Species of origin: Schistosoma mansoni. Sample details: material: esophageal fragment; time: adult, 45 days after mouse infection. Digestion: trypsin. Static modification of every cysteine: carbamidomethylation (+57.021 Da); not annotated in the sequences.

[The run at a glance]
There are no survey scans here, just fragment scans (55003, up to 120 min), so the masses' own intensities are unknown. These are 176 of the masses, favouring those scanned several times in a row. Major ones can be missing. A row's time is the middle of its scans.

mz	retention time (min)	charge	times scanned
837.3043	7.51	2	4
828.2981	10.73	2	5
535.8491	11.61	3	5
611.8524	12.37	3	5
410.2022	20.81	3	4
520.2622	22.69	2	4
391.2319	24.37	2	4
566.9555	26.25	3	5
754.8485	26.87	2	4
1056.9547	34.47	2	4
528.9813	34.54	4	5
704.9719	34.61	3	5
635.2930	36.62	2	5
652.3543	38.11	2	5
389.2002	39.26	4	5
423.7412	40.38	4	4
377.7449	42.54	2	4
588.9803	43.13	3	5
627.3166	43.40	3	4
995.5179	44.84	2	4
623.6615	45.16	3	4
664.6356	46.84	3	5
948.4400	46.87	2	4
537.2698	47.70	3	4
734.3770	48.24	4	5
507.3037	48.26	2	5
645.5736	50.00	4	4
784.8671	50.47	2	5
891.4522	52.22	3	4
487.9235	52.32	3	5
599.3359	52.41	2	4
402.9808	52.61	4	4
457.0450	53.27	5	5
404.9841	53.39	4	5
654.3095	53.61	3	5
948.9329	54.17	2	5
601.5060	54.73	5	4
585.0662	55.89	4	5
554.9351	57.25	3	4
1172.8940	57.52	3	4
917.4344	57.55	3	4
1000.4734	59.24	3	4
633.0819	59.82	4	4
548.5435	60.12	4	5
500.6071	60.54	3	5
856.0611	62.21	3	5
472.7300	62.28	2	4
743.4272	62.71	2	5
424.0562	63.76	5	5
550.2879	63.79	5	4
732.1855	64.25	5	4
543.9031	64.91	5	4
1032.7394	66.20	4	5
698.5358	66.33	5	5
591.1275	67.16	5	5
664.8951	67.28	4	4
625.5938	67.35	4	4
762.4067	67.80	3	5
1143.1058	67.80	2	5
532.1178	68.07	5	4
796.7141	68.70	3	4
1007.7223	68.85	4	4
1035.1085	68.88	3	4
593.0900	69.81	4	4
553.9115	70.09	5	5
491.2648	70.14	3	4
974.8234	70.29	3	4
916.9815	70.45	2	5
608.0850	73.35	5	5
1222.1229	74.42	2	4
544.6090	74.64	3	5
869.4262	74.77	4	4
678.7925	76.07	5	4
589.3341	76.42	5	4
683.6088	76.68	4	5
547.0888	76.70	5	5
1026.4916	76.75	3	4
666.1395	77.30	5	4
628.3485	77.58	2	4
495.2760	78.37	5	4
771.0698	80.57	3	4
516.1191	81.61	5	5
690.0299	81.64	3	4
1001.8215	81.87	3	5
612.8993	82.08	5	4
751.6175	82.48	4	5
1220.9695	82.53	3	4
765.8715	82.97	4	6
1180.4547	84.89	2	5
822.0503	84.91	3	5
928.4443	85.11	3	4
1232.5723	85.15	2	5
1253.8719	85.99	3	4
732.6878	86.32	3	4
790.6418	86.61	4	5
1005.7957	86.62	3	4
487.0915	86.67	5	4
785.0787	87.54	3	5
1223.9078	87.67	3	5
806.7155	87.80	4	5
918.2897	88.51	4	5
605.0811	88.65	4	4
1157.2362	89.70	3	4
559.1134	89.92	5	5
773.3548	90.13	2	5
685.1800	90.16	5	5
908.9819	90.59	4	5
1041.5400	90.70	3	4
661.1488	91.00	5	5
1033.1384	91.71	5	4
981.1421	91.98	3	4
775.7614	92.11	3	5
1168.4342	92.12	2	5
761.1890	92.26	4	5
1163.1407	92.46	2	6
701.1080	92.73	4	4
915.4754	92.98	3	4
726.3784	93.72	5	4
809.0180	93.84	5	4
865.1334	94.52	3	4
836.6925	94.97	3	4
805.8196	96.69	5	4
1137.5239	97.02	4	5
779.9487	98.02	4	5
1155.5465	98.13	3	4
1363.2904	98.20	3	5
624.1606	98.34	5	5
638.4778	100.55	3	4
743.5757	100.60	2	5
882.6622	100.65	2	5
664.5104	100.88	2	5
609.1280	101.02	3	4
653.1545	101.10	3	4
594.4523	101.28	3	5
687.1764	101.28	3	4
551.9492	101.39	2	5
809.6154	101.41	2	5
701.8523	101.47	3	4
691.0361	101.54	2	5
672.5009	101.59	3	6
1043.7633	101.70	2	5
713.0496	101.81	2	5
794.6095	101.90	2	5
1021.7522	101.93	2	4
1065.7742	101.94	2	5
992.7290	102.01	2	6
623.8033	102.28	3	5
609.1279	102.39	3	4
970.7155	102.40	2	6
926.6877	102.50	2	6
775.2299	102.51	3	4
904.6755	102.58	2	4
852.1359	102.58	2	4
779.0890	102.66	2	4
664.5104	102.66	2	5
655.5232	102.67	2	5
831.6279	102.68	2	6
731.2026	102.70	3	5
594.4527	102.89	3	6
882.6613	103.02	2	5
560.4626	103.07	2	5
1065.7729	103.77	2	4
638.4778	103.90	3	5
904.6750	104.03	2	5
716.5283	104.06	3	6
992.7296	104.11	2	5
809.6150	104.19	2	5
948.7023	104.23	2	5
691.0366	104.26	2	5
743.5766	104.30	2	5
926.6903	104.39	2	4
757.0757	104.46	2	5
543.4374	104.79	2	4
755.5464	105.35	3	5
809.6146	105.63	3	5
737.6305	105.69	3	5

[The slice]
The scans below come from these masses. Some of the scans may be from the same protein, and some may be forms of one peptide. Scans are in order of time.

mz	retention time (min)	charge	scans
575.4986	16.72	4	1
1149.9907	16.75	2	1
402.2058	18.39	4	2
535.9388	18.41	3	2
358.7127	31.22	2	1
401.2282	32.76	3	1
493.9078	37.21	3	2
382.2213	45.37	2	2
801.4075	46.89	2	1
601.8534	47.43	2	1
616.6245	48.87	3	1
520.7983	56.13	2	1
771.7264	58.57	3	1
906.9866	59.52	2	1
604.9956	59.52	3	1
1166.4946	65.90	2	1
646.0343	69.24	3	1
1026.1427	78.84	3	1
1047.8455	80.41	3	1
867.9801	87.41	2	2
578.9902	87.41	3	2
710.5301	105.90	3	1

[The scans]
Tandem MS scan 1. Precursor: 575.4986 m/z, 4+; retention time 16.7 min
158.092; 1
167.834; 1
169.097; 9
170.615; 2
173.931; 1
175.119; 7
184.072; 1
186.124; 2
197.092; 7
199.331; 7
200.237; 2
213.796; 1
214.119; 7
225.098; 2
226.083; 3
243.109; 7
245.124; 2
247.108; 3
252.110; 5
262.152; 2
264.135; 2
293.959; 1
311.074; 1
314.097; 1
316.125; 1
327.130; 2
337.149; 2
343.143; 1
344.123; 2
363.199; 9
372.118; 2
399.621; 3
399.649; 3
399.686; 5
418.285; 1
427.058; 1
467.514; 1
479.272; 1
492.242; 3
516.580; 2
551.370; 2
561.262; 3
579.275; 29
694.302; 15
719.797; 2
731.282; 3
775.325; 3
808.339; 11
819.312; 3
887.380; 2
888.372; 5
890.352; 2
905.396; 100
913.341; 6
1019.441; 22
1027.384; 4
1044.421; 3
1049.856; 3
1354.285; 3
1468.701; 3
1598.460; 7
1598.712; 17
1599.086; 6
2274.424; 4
Leading candidate: VNQYDSHNNAHNPNDSETSR
Estimated probability: 0.99
Protein: UDP-N-acetylglucosamine diphosphorylase (A0A3Q0KF45)
Ion assignments: 175.119 y1, 262.152 y2, 363.199 y3, 492.242 y4, 579.275 y5, 694.302 y6, 808.339 y7, 905.396 y8, 1019.441 y9, 214.119 b2, 158.092 y1-NH3, 245.124 y2-NH3, 561.262 y5-H2O, 887.380 y8-H2O, 888.372 y8-NH3, 719.797 y13-NH3++, 197.092 b2-NH3, 186.124 a2, 225.098 int(SH), 243.109 int(NQ), 252.110 int(HN), 327.130 int(PND)

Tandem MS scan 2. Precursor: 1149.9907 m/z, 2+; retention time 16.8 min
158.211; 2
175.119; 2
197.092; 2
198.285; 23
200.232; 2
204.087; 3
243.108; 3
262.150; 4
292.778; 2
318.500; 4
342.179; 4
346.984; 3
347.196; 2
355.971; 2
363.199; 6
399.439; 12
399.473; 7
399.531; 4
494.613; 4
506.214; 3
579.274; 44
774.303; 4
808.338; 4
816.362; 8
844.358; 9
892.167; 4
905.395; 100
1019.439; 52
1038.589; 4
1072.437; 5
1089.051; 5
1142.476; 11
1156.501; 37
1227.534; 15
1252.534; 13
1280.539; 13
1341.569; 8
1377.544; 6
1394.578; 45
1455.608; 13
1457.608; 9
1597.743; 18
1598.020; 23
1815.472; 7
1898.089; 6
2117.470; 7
Same neutral mass as scan 1, at another charge and at about the same time. The peaks in common include that scan's y1, y2, y3, y5, y7, y8 and y9.
Leading candidate: VNQYDSHNNAHNPNDSETSR
Estimated probability: 0.99
Protein: UDP-N-acetylglucosamine diphosphorylase (A0A3Q0KF45)
Ion assignments: 175.119 y1, 262.150 y2, 363.199 y3, 579.274 y5, 808.338 y7, 905.395 y8, 1019.439 y9, 1156.501 y10, 1227.534 y11, 1341.569 y12, 1455.608 y13, 342.179 b3, 844.358 b7, 1072.437 b9, 1280.539 b11, 1394.578 b12, 197.092 b2-NH3, 1377.544 b12-NH3, 816.362 a7, 243.108 int(NQ)

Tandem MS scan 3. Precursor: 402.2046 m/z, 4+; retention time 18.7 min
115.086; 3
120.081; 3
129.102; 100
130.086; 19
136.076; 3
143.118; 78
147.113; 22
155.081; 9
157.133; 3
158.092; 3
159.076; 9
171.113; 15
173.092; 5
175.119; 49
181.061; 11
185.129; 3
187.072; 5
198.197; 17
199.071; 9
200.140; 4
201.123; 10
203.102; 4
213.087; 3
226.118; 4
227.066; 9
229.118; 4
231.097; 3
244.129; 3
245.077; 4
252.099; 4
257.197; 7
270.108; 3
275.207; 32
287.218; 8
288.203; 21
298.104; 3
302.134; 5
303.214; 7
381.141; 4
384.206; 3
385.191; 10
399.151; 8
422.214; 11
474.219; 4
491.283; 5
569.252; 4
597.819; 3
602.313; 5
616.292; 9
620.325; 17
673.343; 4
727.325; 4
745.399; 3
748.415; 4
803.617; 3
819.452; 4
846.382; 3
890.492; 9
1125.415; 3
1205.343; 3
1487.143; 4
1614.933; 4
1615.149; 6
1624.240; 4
Leading candidate: AVEDATEAAKETDKK
Estimated probability: 0.99
Protein: Tropomyosin-1 (A0A5K4F9N2)
Ion assignments: 147.113 y1, 275.207 y2, 491.283 y4, 620.325 y5, 748.415 y6, 819.452 y7, 890.492 y8, 171.113 b2, 129.102 y1-H2O, 130.086 y1-NH3, 257.197 y2-H2O, 602.313 y5-H2O, 569.252 b6-H2O, 143.118 a2, 302.134 int(ATE), 474.219 int(KETD)

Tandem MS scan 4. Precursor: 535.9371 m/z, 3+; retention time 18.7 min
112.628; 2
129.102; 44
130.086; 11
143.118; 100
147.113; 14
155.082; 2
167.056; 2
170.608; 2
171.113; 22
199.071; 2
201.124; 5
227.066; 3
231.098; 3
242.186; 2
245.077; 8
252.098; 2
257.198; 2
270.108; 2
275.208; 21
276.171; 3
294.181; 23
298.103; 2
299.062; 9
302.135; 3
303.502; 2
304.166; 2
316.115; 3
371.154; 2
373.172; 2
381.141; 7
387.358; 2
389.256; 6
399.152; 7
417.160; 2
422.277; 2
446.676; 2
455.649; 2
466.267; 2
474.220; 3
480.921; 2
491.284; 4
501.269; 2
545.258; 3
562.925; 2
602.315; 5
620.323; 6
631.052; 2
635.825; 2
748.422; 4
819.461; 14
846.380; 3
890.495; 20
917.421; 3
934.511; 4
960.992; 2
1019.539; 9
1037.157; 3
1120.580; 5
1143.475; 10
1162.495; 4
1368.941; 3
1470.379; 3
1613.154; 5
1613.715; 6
Same neutral mass as scan 3, in a different charge state and at about the same time. Shared peaks include scan 3's b2, y1, y2, y4, y5, y6, y7 and y8.
Leading candidate: AVEDATEAAKETDKK
Estimated probability: 0.99
Protein: Tropomyosin-1 (A0A5K4F9N2)
Ion assignments: 147.113 y1, 275.208 y2, 491.284 y4, 620.323 y5, 748.422 y6, 819.461 y7, 890.495 y8, 1019.539 y9, 1120.580 y10, 171.113 b2, 129.102 y1-H2O, 130.086 y1-NH3, 257.198 y2-H2O, 602.315 y5-H2O, 501.269 y9-H2O++, 143.118 a2, 227.066 int(ED-H2O), 231.098 int(TE), 245.077 int(ED), 298.103 int(EDA-H2O), 302.135 int(ATE), 316.115 int(EDA), 373.172 int(ATEA), 417.160 int(EDAT), 474.220 int(KETD)

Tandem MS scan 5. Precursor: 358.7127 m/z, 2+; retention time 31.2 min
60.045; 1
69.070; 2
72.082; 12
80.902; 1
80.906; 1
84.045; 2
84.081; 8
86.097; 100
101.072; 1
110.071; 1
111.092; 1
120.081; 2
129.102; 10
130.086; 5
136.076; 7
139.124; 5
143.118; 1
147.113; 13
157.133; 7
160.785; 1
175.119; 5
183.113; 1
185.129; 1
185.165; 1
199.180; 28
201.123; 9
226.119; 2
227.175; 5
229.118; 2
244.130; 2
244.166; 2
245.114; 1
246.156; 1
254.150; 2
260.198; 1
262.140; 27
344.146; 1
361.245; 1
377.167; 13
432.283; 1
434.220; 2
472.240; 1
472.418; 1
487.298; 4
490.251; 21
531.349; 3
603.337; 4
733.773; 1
Leading candidate: LGRSGAR
Estimated probability: 0.85
Competing matches: something unlisted (0.15)
Protein: non-specific serine/threonine protein kinase (A0A3Q0KQ33)
Ion assignments: 175.119 y1, 246.156 y2, 603.337 y6, 143.118 a2, 60.045 immonium S, 86.097 immonium L/I

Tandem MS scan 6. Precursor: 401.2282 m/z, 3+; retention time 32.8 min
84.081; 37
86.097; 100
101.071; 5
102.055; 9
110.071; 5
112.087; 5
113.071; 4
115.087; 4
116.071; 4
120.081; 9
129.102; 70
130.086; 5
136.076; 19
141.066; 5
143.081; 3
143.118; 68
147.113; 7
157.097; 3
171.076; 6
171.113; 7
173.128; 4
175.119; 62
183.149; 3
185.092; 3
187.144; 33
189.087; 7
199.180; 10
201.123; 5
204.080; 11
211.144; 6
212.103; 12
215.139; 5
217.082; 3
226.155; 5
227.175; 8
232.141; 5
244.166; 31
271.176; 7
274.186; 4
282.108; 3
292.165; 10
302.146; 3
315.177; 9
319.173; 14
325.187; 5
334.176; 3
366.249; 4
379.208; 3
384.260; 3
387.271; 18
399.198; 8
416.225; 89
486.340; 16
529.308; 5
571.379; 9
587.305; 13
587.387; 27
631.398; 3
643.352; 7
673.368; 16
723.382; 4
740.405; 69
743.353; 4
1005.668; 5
Leading candidate: GLYKPNLPSGR
Estimated probability: 0.99
Protein: UDP-N-acetylglucosamine diphosphorylase (A0A3Q0KF45)
Ion assignments: 175.119 y1, 232.141 y2, 319.173 y3, 416.225 y4, 529.308 y5, 643.352 y6, 740.405 y7, 171.113 b2, 334.176 b3, 673.368 b6, 302.146 y3-NH3, 399.198 y4-NH3, 723.382 y7-NH3, 143.118 a2, 157.097 int(PS-CO), 183.149 int(LP-CO), 185.092 int(PS), 211.144 int(LP), 212.103 int(PN), 226.155 int(KP), 292.165 int(YK), 325.187 int(PNL), 84.081 immonium K-NH3, 86.097 immonium L/I, 112.087 immonium R-NH3, 136.076 immonium Y

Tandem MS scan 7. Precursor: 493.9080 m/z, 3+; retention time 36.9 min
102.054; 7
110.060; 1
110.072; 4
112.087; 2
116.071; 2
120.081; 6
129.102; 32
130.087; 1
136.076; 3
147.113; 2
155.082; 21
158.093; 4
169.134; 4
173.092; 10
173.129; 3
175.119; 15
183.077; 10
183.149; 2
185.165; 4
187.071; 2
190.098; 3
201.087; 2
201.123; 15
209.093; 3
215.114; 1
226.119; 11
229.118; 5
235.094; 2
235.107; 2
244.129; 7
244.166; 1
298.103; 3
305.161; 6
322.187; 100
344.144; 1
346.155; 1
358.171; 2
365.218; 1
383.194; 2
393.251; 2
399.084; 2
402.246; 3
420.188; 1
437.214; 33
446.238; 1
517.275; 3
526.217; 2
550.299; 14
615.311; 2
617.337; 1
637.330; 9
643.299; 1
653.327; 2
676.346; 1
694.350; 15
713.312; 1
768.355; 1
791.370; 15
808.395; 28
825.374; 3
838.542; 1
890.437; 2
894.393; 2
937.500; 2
Leading candidate: EADLDKNGSIDFR
Estimated probability: 0.99
Protein: Calmodulin (A0A3Q0KM81)
Ion assignments: 175.119 y1, 322.187 y2, 437.214 y3, 550.299 y4, 637.330 y5, 694.350 y6, 808.395 y7, 201.087 b2, 158.093 y1-NH3, 305.161 y2-NH3, 420.188 y3-NH3, 676.346 y6-H2O, 791.370 y7-NH3, 183.077 b2-H2O, 298.103 b3-H2O, 526.217 b5-H2O, 768.355 b7-H2O, 825.374 b8-H2O, 102.054 a1, 173.092 a2, 173.129 int(SI-CO), 187.071 int(AD), 201.123 int(SI), 229.118 int(DL), 244.129 int(DK), 344.144 int(DLD), 358.171 int(DKN), 112.087 immonium R-NH3, 120.081 immonium F

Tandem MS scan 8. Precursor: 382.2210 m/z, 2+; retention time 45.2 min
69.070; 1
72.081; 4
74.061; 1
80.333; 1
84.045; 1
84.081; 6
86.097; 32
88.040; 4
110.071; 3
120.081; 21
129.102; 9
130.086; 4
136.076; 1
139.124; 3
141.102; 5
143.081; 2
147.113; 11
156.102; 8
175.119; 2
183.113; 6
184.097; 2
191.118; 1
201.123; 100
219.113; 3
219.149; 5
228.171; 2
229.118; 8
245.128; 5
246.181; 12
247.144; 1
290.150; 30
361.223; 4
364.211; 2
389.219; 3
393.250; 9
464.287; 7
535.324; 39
Leading candidate: LDAFGIK
Estimated probability: 0.80
Competing matches: something unlisted (0.20)
Protein: DNA polymerase kappa (A0A3Q0KV63), if the peptide is right
Ion assignments: 147.113 y1, 464.287 y4, 535.324 y5, 229.118 b2, 129.102 y1-H2O, 130.086 y1-NH3, 201.123 a2, 191.118 int(AF-CO), 219.113 int(AF), 389.219 int(AFGI), 84.081 immonium K-NH3, 86.097 immonium L/I, 88.040 immonium D, 120.081 immonium F

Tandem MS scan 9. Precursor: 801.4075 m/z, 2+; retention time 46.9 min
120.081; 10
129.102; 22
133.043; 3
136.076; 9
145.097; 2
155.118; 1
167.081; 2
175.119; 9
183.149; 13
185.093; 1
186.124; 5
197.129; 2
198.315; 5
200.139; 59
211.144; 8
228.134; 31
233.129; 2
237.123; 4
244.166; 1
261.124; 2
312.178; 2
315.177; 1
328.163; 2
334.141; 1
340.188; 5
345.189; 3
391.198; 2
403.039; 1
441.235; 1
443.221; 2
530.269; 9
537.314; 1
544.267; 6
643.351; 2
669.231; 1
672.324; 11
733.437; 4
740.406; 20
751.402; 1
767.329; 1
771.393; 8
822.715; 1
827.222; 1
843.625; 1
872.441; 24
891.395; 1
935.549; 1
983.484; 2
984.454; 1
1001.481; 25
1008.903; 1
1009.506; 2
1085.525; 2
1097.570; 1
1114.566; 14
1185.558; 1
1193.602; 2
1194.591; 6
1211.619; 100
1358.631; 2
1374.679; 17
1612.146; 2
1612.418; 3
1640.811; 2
Leading candidate: not identified

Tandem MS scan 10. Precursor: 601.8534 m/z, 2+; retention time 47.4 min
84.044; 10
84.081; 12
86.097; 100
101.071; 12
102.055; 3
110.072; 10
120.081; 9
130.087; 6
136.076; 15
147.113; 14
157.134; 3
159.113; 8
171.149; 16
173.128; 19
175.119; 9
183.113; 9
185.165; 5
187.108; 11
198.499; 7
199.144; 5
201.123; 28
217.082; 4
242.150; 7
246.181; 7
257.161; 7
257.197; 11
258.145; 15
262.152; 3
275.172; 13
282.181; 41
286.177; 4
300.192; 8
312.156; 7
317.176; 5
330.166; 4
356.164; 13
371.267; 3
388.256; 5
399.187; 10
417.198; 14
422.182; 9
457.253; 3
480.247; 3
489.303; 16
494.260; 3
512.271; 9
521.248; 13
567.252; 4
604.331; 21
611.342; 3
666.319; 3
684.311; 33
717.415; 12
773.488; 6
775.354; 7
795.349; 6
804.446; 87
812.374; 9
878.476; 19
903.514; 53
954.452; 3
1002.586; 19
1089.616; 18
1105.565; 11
Leading candidate: ISVVSIDTIQK
Estimated probability: 0.99
Protein: NIF3-like protein 1 (G4LY02)
Ion assignments: 147.113 y1, 275.172 y2, 388.256 y3, 489.303 y4, 604.331 y5, 717.415 y6, 804.446 y7, 903.514 y8, 1002.586 y9, 1089.616 y10, 201.123 b2, 300.192 b3, 130.087 y1-NH3, 257.161 y2-H2O, 258.145 y2-NH3, 183.113 b2-H2O, 282.181 b3-H2O, 173.128 a2, 159.113 int(SV-CO), 171.149 int(VV-CO), 187.108 int(SV), 199.144 int(VV), 217.082 int(DT), 242.150 int(IQ), 286.177 int(SVV), 312.156 int(IDT-H2O), 330.166 int(IDT), 417.198 int(SIDT), 84.044 immonium Q-NH3, 84.081 immonium K-NH3, 86.097 immonium L/I, 101.071 immonium Q

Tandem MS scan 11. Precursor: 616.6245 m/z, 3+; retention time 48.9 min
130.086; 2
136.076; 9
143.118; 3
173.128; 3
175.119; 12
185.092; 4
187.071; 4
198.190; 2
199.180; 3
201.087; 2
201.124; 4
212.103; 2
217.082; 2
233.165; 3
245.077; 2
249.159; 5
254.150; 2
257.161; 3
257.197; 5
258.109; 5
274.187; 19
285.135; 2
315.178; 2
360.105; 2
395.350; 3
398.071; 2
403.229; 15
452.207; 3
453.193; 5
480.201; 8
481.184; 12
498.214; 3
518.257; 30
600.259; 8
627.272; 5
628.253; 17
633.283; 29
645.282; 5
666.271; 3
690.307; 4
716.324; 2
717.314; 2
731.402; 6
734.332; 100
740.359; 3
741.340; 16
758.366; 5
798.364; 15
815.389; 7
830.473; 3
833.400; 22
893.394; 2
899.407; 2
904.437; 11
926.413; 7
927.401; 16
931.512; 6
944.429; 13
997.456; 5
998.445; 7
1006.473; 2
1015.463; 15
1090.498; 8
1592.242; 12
Leading candidate: QTMHFLGEAVTDDEVR
Estimated probability: 0.99
Protein: Calmodulin (A0A3Q0KM81)
Ion assignments: 175.119 y1, 274.187 y2, 403.229 y3, 518.257 y4, 633.283 y5, 734.332 y6, 833.400 y7, 904.437 y8, 1090.498 y10, 498.214 b4, 645.282 b5, 758.366 b6, 815.389 b7, 944.429 b8, 1015.463 b9, 257.161 y2-NH3, 716.324 y6-H2O, 212.103 b2-H2O, 480.201 b4-H2O, 481.184 b4-NH3, 627.272 b5-H2O, 628.253 b5-NH3, 740.359 b6-H2O, 741.340 b6-NH3, 798.364 b7-NH3, 926.413 b8-H2O, 927.401 b8-NH3, 997.456 b9-H2O, 998.445 b9-NH3, 173.128 int(VT-CO), 187.071 int(GE), 201.087 int(EA), 201.124 int(VT), 217.082 int(TD), 245.077 int(DE), 258.109 int(GEA), 285.135 int(HF), 360.105 int(DDE)

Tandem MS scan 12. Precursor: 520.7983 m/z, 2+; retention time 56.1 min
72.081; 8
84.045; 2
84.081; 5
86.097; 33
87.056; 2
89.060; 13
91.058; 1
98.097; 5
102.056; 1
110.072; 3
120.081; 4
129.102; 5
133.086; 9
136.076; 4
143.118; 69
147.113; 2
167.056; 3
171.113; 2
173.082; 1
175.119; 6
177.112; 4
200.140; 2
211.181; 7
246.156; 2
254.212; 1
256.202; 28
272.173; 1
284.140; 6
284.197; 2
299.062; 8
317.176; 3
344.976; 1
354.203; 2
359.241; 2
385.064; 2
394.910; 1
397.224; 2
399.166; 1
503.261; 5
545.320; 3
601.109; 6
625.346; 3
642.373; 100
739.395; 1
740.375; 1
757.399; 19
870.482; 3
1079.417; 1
Leading candidate: GLLWHVSTK
Estimated probability: 0.95
Protein: DNA polymerase kappa (A0A3Q0KV63)
Ion assignments: 147.113 y1, 757.399 y6, 870.482 y7, 171.113 b2, 284.197 b3, 397.224 b7++, 129.102 y1-H2O, 739.395 y6-H2O, 740.375 y6-NH3, 143.118 a2, 256.202 a3, 72.081 immonium V, 84.081 immonium K-NH3, 86.097 immonium L/I, 110.072 immonium H

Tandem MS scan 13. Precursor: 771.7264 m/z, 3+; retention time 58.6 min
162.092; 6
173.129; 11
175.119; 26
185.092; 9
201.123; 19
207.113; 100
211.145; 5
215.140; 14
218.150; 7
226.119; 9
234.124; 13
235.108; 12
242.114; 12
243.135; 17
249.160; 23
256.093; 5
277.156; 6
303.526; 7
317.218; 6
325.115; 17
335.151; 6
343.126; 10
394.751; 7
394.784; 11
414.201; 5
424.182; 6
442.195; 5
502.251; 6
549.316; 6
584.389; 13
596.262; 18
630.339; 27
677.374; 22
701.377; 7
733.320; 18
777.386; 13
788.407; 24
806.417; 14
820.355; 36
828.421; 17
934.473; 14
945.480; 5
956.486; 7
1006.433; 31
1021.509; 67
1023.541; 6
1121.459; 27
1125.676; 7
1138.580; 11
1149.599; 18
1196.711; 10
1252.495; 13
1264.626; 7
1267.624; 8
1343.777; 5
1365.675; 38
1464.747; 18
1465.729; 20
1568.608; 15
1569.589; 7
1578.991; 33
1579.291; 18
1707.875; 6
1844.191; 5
Leading candidate: SFGTTLEIVTDKSQEGAQFVR
Estimated probability: 0.99
Protein: Eukaryotic peptide chain release factor subunit 1 (G4LVG1)
Ion assignments: 175.119 y1, 549.316 y4, 677.374 y6, 806.417 y7, 934.473 y8, 1021.509 y9, 1149.599 y10, 1264.626 y11, 1365.675 y12, 1464.747 y13, 235.108 b2, 788.407 y7-H2O, 502.251 y9-H2O++, 207.113 a2

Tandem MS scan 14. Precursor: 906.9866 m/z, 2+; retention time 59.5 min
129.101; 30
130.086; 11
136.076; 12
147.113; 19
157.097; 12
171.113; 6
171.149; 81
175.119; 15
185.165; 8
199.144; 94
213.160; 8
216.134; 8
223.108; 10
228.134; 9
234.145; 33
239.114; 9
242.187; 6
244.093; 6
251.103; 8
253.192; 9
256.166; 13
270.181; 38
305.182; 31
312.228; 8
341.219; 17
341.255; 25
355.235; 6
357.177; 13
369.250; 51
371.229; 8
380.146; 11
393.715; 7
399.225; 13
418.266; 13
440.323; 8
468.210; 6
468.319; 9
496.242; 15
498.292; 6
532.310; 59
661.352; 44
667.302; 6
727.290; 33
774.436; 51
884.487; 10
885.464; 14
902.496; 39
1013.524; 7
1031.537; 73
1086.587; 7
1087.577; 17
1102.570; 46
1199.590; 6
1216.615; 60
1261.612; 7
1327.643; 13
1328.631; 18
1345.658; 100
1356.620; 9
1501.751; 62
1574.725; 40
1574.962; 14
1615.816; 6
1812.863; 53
Leading candidate: VVLGVENAEQLENLASK
Estimated probability: 0.99
Protein: peptidyl-tRNA hydrolase (Q15ET0)
Ion assignments: 147.113 y1, 234.145 y2, 305.182 y3, 418.266 y4, 532.310 y5, 661.352 y6, 774.436 y7, 902.496 y8, 1031.537 y9, 1102.570 y10, 1216.615 y11, 1345.658 y12, 1501.751 y14, 199.144 b2, 312.228 b3, 369.250 b4, 468.319 b5, 129.101 y1-H2O, 130.086 y1-NH3, 216.134 y2-H2O, 884.487 y8-H2O, 885.464 y8-NH3, 1013.524 y9-H2O, 1199.590 y11-NH3, 1327.643 y12-H2O, 1328.631 y12-NH3, 171.149 a2, 341.255 a4, 440.323 a5, 157.097 int(GV), 171.113 int(LG), 185.165 int(VL-CO), 213.160 int(VL), 228.134 int(NL), 244.093 int(EN), 270.181 int(VLG), 357.177 int(LEN), 399.225 int(LGVE)

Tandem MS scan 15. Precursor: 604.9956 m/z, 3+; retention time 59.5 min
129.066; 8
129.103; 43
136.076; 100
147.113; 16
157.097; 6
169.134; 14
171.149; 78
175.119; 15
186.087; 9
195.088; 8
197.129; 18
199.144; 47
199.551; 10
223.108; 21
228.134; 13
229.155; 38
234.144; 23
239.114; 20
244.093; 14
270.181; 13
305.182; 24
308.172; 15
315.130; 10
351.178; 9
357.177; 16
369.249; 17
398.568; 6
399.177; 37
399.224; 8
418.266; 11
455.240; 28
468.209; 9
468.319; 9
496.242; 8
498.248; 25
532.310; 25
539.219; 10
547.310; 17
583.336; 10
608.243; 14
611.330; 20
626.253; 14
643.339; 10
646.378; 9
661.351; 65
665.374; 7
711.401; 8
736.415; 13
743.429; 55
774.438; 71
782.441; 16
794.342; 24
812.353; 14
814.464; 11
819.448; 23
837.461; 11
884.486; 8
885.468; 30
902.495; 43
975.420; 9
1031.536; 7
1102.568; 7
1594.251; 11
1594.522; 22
The same neutral mass as scan 14, in a different charge state and at about the same time. Shared peaks include that scan's y3, y4, y5, y6, y7, y8, y9 and y10.
Leading candidate: VVLGVENAEQLENLASK
Estimated probability: 0.99
Protein: peptidyl-tRNA hydrolase (Q15ET0)
Ion assignments: 147.113 y1, 234.144 y2, 305.182 y3, 418.266 y4, 532.310 y5, 661.351 y6, 774.438 y7, 902.495 y8, 1031.536 y9, 1102.568 y10, 199.144 b2, 369.249 b4, 468.319 b5, 711.401 b7, 782.441 b8, 129.103 y1-H2O, 643.339 y6-H2O, 884.486 y8-H2O, 885.468 y8-NH3, 171.149 a2, 270.181 int(VLG), 315.130 int(ENA), 357.177 int(LEN), 399.224 int(LGVE)

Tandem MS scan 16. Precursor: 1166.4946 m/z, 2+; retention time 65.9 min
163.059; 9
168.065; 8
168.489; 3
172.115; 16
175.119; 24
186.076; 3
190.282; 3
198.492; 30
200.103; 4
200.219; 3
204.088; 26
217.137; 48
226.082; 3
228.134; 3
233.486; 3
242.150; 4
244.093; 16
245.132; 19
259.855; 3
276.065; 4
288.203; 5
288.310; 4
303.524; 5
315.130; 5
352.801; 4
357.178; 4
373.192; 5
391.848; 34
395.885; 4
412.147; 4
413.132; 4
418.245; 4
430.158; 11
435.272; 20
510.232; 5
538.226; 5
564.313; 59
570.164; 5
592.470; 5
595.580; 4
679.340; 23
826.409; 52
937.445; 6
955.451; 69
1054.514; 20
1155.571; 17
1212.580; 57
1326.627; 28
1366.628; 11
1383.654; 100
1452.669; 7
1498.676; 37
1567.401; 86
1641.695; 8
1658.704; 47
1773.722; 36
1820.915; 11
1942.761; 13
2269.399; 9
Leading candidate: MIQDADCDGNGTVEFDEFLR
Estimated probability: 0.99
Protein: Calmodulin (A0A3Q0KM81)
Ion assignments: 175.119 y1, 288.203 y2, 435.272 y3, 564.313 y4, 679.340 y5, 826.409 y6, 955.451 y7, 1054.514 y8, 1155.571 y9, 1212.580 y10, 1326.627 y11, 1383.654 y12, 1498.676 y13, 1658.704 y14, 1773.722 y15, 245.132 b2, 373.192 b3, 418.245 y3-NH3, 937.445 y7-H2O, 1366.628 y12-NH3, 1641.695 y14-NH3, 1942.761 y17-NH3, 217.137 a2, 242.150 int(IQ), 244.093 int(QD), 276.065 int(DC), 315.130 int(QDA), 357.178 int(IQD), 430.158 int(QDAD)

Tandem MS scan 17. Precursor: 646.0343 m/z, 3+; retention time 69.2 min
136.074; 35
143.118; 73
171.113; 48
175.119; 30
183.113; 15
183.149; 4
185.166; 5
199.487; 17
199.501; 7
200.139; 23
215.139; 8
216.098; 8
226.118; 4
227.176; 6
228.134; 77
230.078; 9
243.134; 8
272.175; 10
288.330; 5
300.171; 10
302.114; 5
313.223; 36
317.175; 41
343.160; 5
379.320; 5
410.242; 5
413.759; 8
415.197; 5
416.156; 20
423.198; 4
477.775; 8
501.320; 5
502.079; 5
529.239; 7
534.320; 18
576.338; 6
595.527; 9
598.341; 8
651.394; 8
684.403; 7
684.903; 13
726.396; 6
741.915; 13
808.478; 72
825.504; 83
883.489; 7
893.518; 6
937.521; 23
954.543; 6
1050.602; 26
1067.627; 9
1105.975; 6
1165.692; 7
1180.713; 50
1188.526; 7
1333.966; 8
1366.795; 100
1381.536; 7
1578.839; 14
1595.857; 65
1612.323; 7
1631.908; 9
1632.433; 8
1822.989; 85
Leading candidate: LGGINDWLLEPLAVNRR
Estimated probability: 0.90
Protein: NIF3-like protein 1 (G4LY02)
Ion assignments: 175.119 y1, 825.504 y7, 954.543 y8, 477.775 y8++, 1067.627 y9, 534.320 y9++, 1180.713 y10, 1366.795 y11, 1595.857 y13, 883.489 y15++, 1822.989 y16, 171.113 b2, 228.134 b3, 598.341 y5-NH3, 808.478 y7-NH3, 937.521 y8-NH3, 1050.602 y9-NH3, 1578.839 y13-NH3, 143.118 a2, 200.139 a3, 215.139 int(LE-CO), 227.176 int(LL), 230.078 int(ND), 243.134 int(LE), 272.175 int(WL-CO), 300.171 int(WL), 302.114 int(DW), 343.160 int(IND), 415.197 int(DWL), 416.156 int(NDW), 529.239 int(INDW), 651.394 int(PLAVNR)

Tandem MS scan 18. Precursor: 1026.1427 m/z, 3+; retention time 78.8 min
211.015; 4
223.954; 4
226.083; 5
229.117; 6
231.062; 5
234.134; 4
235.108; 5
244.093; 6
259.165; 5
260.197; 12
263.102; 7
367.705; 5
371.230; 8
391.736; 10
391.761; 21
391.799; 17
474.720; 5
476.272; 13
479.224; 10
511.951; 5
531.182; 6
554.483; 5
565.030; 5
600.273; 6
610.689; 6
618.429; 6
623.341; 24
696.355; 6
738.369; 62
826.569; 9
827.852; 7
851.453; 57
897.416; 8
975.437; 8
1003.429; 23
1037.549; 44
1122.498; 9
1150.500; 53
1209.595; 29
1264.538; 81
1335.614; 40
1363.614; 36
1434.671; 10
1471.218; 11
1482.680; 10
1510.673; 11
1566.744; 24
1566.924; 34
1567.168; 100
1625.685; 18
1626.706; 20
Leading candidate: SSDDELREAFNVFDQNGDSVIDFSEIK
Estimated probability: 0.99
Protein: Calmodulin (A0A3Q0KM81)
Ion assignments: 260.197 y2, 476.272 y4, 623.341 y5, 738.369 y6, 851.453 y7, 1037.549 y9, 1209.595 y11, 1566.744 y14, 1003.429 b9, 1150.500 b10, 1264.538 b11, 1363.614 b12, 1510.673 b13, 1625.685 b14, 371.230 y3-H2O, 1434.671 y13-NH3, 975.437 a9, 1335.614 a12, 1482.680 a13, 229.117 int(ID), 231.062 int(DD), 235.108 int(FS), 244.093 int(DQ), 263.102 int(FD)

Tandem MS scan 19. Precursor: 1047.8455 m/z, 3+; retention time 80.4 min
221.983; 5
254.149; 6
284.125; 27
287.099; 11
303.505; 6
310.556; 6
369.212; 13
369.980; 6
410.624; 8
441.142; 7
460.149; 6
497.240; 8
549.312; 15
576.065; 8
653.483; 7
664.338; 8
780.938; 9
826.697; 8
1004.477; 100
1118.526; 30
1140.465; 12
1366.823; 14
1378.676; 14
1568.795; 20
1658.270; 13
Leading candidate: (+42.01)-MDGNPSTLSILSDKYVFLNPNEDQFVR
Estimated probability: 0.60
Competing matches: something unlisted (0.40)
Protein: Putative gtp binding protein (G4VKM6), if the peptide is right
Ion assignments: 549.312 y4, 664.338 y5, 1004.477 y8, 1118.526 y9, 1378.676 y11, 460.149 b4, 287.099 int(DGN)

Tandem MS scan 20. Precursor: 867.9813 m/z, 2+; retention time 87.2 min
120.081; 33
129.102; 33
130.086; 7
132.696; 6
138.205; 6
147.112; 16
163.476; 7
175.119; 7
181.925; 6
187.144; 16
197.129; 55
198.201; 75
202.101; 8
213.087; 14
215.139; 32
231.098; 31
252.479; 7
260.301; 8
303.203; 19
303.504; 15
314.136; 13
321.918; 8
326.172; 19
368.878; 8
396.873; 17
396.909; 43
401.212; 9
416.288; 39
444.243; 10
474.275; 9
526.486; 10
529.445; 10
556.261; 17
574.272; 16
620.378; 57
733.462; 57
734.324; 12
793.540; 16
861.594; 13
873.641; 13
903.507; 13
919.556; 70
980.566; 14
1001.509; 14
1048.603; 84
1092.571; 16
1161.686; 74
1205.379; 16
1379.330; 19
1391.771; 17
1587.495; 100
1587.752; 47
Leading candidate: ITETELESVLGFLGVK
Estimated probability: 0.99
Protein: Calmodulin (A0A3Q0KM81)
Ion assignments: 147.112 y1, 303.203 y3, 416.288 y4, 620.378 y6, 733.462 y7, 919.556 y9, 1048.603 y10, 1161.686 y11, 1391.771 y13, 215.139 b2, 574.272 b5, 129.102 y1-H2O, 130.086 y1-NH3, 197.129 b2-H2O, 326.172 b3-H2O, 556.261 b5-H2O, 187.144 a2, 213.087 int(TE-H2O), 231.098 int(TE), 120.081 immonium F

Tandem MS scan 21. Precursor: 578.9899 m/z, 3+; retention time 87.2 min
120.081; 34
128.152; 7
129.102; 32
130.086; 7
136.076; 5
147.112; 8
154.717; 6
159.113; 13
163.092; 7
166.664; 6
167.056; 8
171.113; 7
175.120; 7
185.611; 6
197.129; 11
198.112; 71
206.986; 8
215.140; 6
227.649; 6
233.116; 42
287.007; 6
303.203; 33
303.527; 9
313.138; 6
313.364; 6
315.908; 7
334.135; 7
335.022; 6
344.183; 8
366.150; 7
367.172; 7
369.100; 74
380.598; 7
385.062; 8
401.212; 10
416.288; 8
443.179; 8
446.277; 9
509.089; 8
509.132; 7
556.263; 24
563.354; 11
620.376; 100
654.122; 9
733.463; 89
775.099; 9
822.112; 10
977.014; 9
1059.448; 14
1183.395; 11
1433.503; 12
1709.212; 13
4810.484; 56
Same neutral mass as scan 20, in a different charge state and at about the same time. Shared peaks include that scan's b2, y1, y3, y4, y6 and y7.
Leading candidate: ITETELESVLGFLGVK
Estimated probability: 0.99
Protein: Calmodulin (A0A3Q0KM81)
Ion assignments: 147.112 y1, 303.203 y3, 416.288 y4, 563.354 y5, 620.376 y6, 733.463 y7, 215.140 b2, 344.183 b3, 129.102 y1-H2O, 130.086 y1-NH3, 197.129 b2-H2O, 556.263 b5-H2O, 120.081 immonium F

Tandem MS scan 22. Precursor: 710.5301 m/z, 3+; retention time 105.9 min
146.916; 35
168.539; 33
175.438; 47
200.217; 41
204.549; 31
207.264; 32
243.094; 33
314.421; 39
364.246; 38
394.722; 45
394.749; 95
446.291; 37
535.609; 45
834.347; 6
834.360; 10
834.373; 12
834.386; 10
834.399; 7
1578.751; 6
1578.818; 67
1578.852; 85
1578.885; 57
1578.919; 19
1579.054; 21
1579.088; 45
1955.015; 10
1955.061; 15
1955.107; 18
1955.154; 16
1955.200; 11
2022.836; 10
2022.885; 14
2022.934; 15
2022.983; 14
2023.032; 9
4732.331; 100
Leading candidate: unidentified

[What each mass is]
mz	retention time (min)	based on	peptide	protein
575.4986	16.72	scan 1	VNQYDSHNNAHNPNDSETSR	UDP-N-acetylglucosamine diphosphorylase (A0A3Q0KF45)
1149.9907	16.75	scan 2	VNQYDSHNNAHNPNDSETSR	UDP-N-acetylglucosamine diphosphorylase (A0A3Q0KF45)
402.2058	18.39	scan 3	AVEDATEAAKETDKK	Tropomyosin-1 (A0A5K4F9N2)
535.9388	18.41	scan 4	AVEDATEAAKETDKK	Tropomyosin-1 (A0A5K4F9N2)
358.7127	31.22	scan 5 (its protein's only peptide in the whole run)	LGRSGAR	non-specific serine/threonine protein kinase (A0A3Q0KQ33) (rests on one peptide)
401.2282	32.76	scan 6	GLYKPNLPSGR	UDP-N-acetylglucosamine diphosphorylase (A0A3Q0KF45)
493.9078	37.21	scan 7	EADLDKNGSIDFR	Calmodulin (A0A3Q0KM81)
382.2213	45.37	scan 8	LDAFGIK (uncertain)	DNA polymerase kappa (A0A3Q0KV63), if the peptide is right
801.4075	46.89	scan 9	not assigned	-
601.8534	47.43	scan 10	ISVVSIDTIQK	NIF3-like protein 1 (G4LY02)
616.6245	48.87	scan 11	QTMHFLGEAVTDDEVR	Calmodulin (A0A3Q0KM81)
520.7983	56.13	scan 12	GLLWHVSTK	DNA polymerase kappa (A0A3Q0KV63)
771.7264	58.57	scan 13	SFGTTLEIVTDKSQEGAQFVR	Eukaryotic peptide chain release factor subunit 1 (G4LVG1)
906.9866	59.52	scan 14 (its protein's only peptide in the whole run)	VVLGVENAEQLENLASK	peptidyl-tRNA hydrolase (Q15ET0) (rests on one peptide)
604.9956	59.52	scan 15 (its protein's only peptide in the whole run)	VVLGVENAEQLENLASK	peptidyl-tRNA hydrolase (Q15ET0) (rests on one peptide)
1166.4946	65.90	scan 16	MIQDADCDGNGTVEFDEFLR	Calmodulin (A0A3Q0KM81)
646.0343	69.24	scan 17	LGGINDWLLEPLAVNRR	NIF3-like protein 1 (G4LY02)
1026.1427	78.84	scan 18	SSDDELREAFNVFDQNGDSVIDFSEIK	Calmodulin (A0A3Q0KM81)
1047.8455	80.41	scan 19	(+42.01)-MDGNPSTLSILSDKYVFLNPNEDQFVR (uncertain)	Putative gtp binding protein (G4VKM6), if the peptide is right
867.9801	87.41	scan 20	ITETELESVLGFLGVK	Calmodulin (A0A3Q0KM81)
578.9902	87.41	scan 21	ITETELESVLGFLGVK	Calmodulin (A0A3Q0KM81)
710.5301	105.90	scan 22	not assigned	-

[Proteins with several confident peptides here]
- Scans 1, 2 and 6: 2 peptides of UDP-N-acetylglucosamine diphosphorylase (A0A3Q0KF45). These scans cover residues 120-130 and 313-332 of its 522 residues.
- Scans 7, 11, 16, 18, 20 and 21: 5 peptides of Calmodulin (A0A3Q0KM81). These scans cover residues 29-44, 53-72, 85-127 and 132-144 of its 164 residues.
- Scans 10 and 17: 2 peptides of NIF3-like protein 1 (G4LY02). These scans cover residues 107-123 and 191-201 of its 347 residues.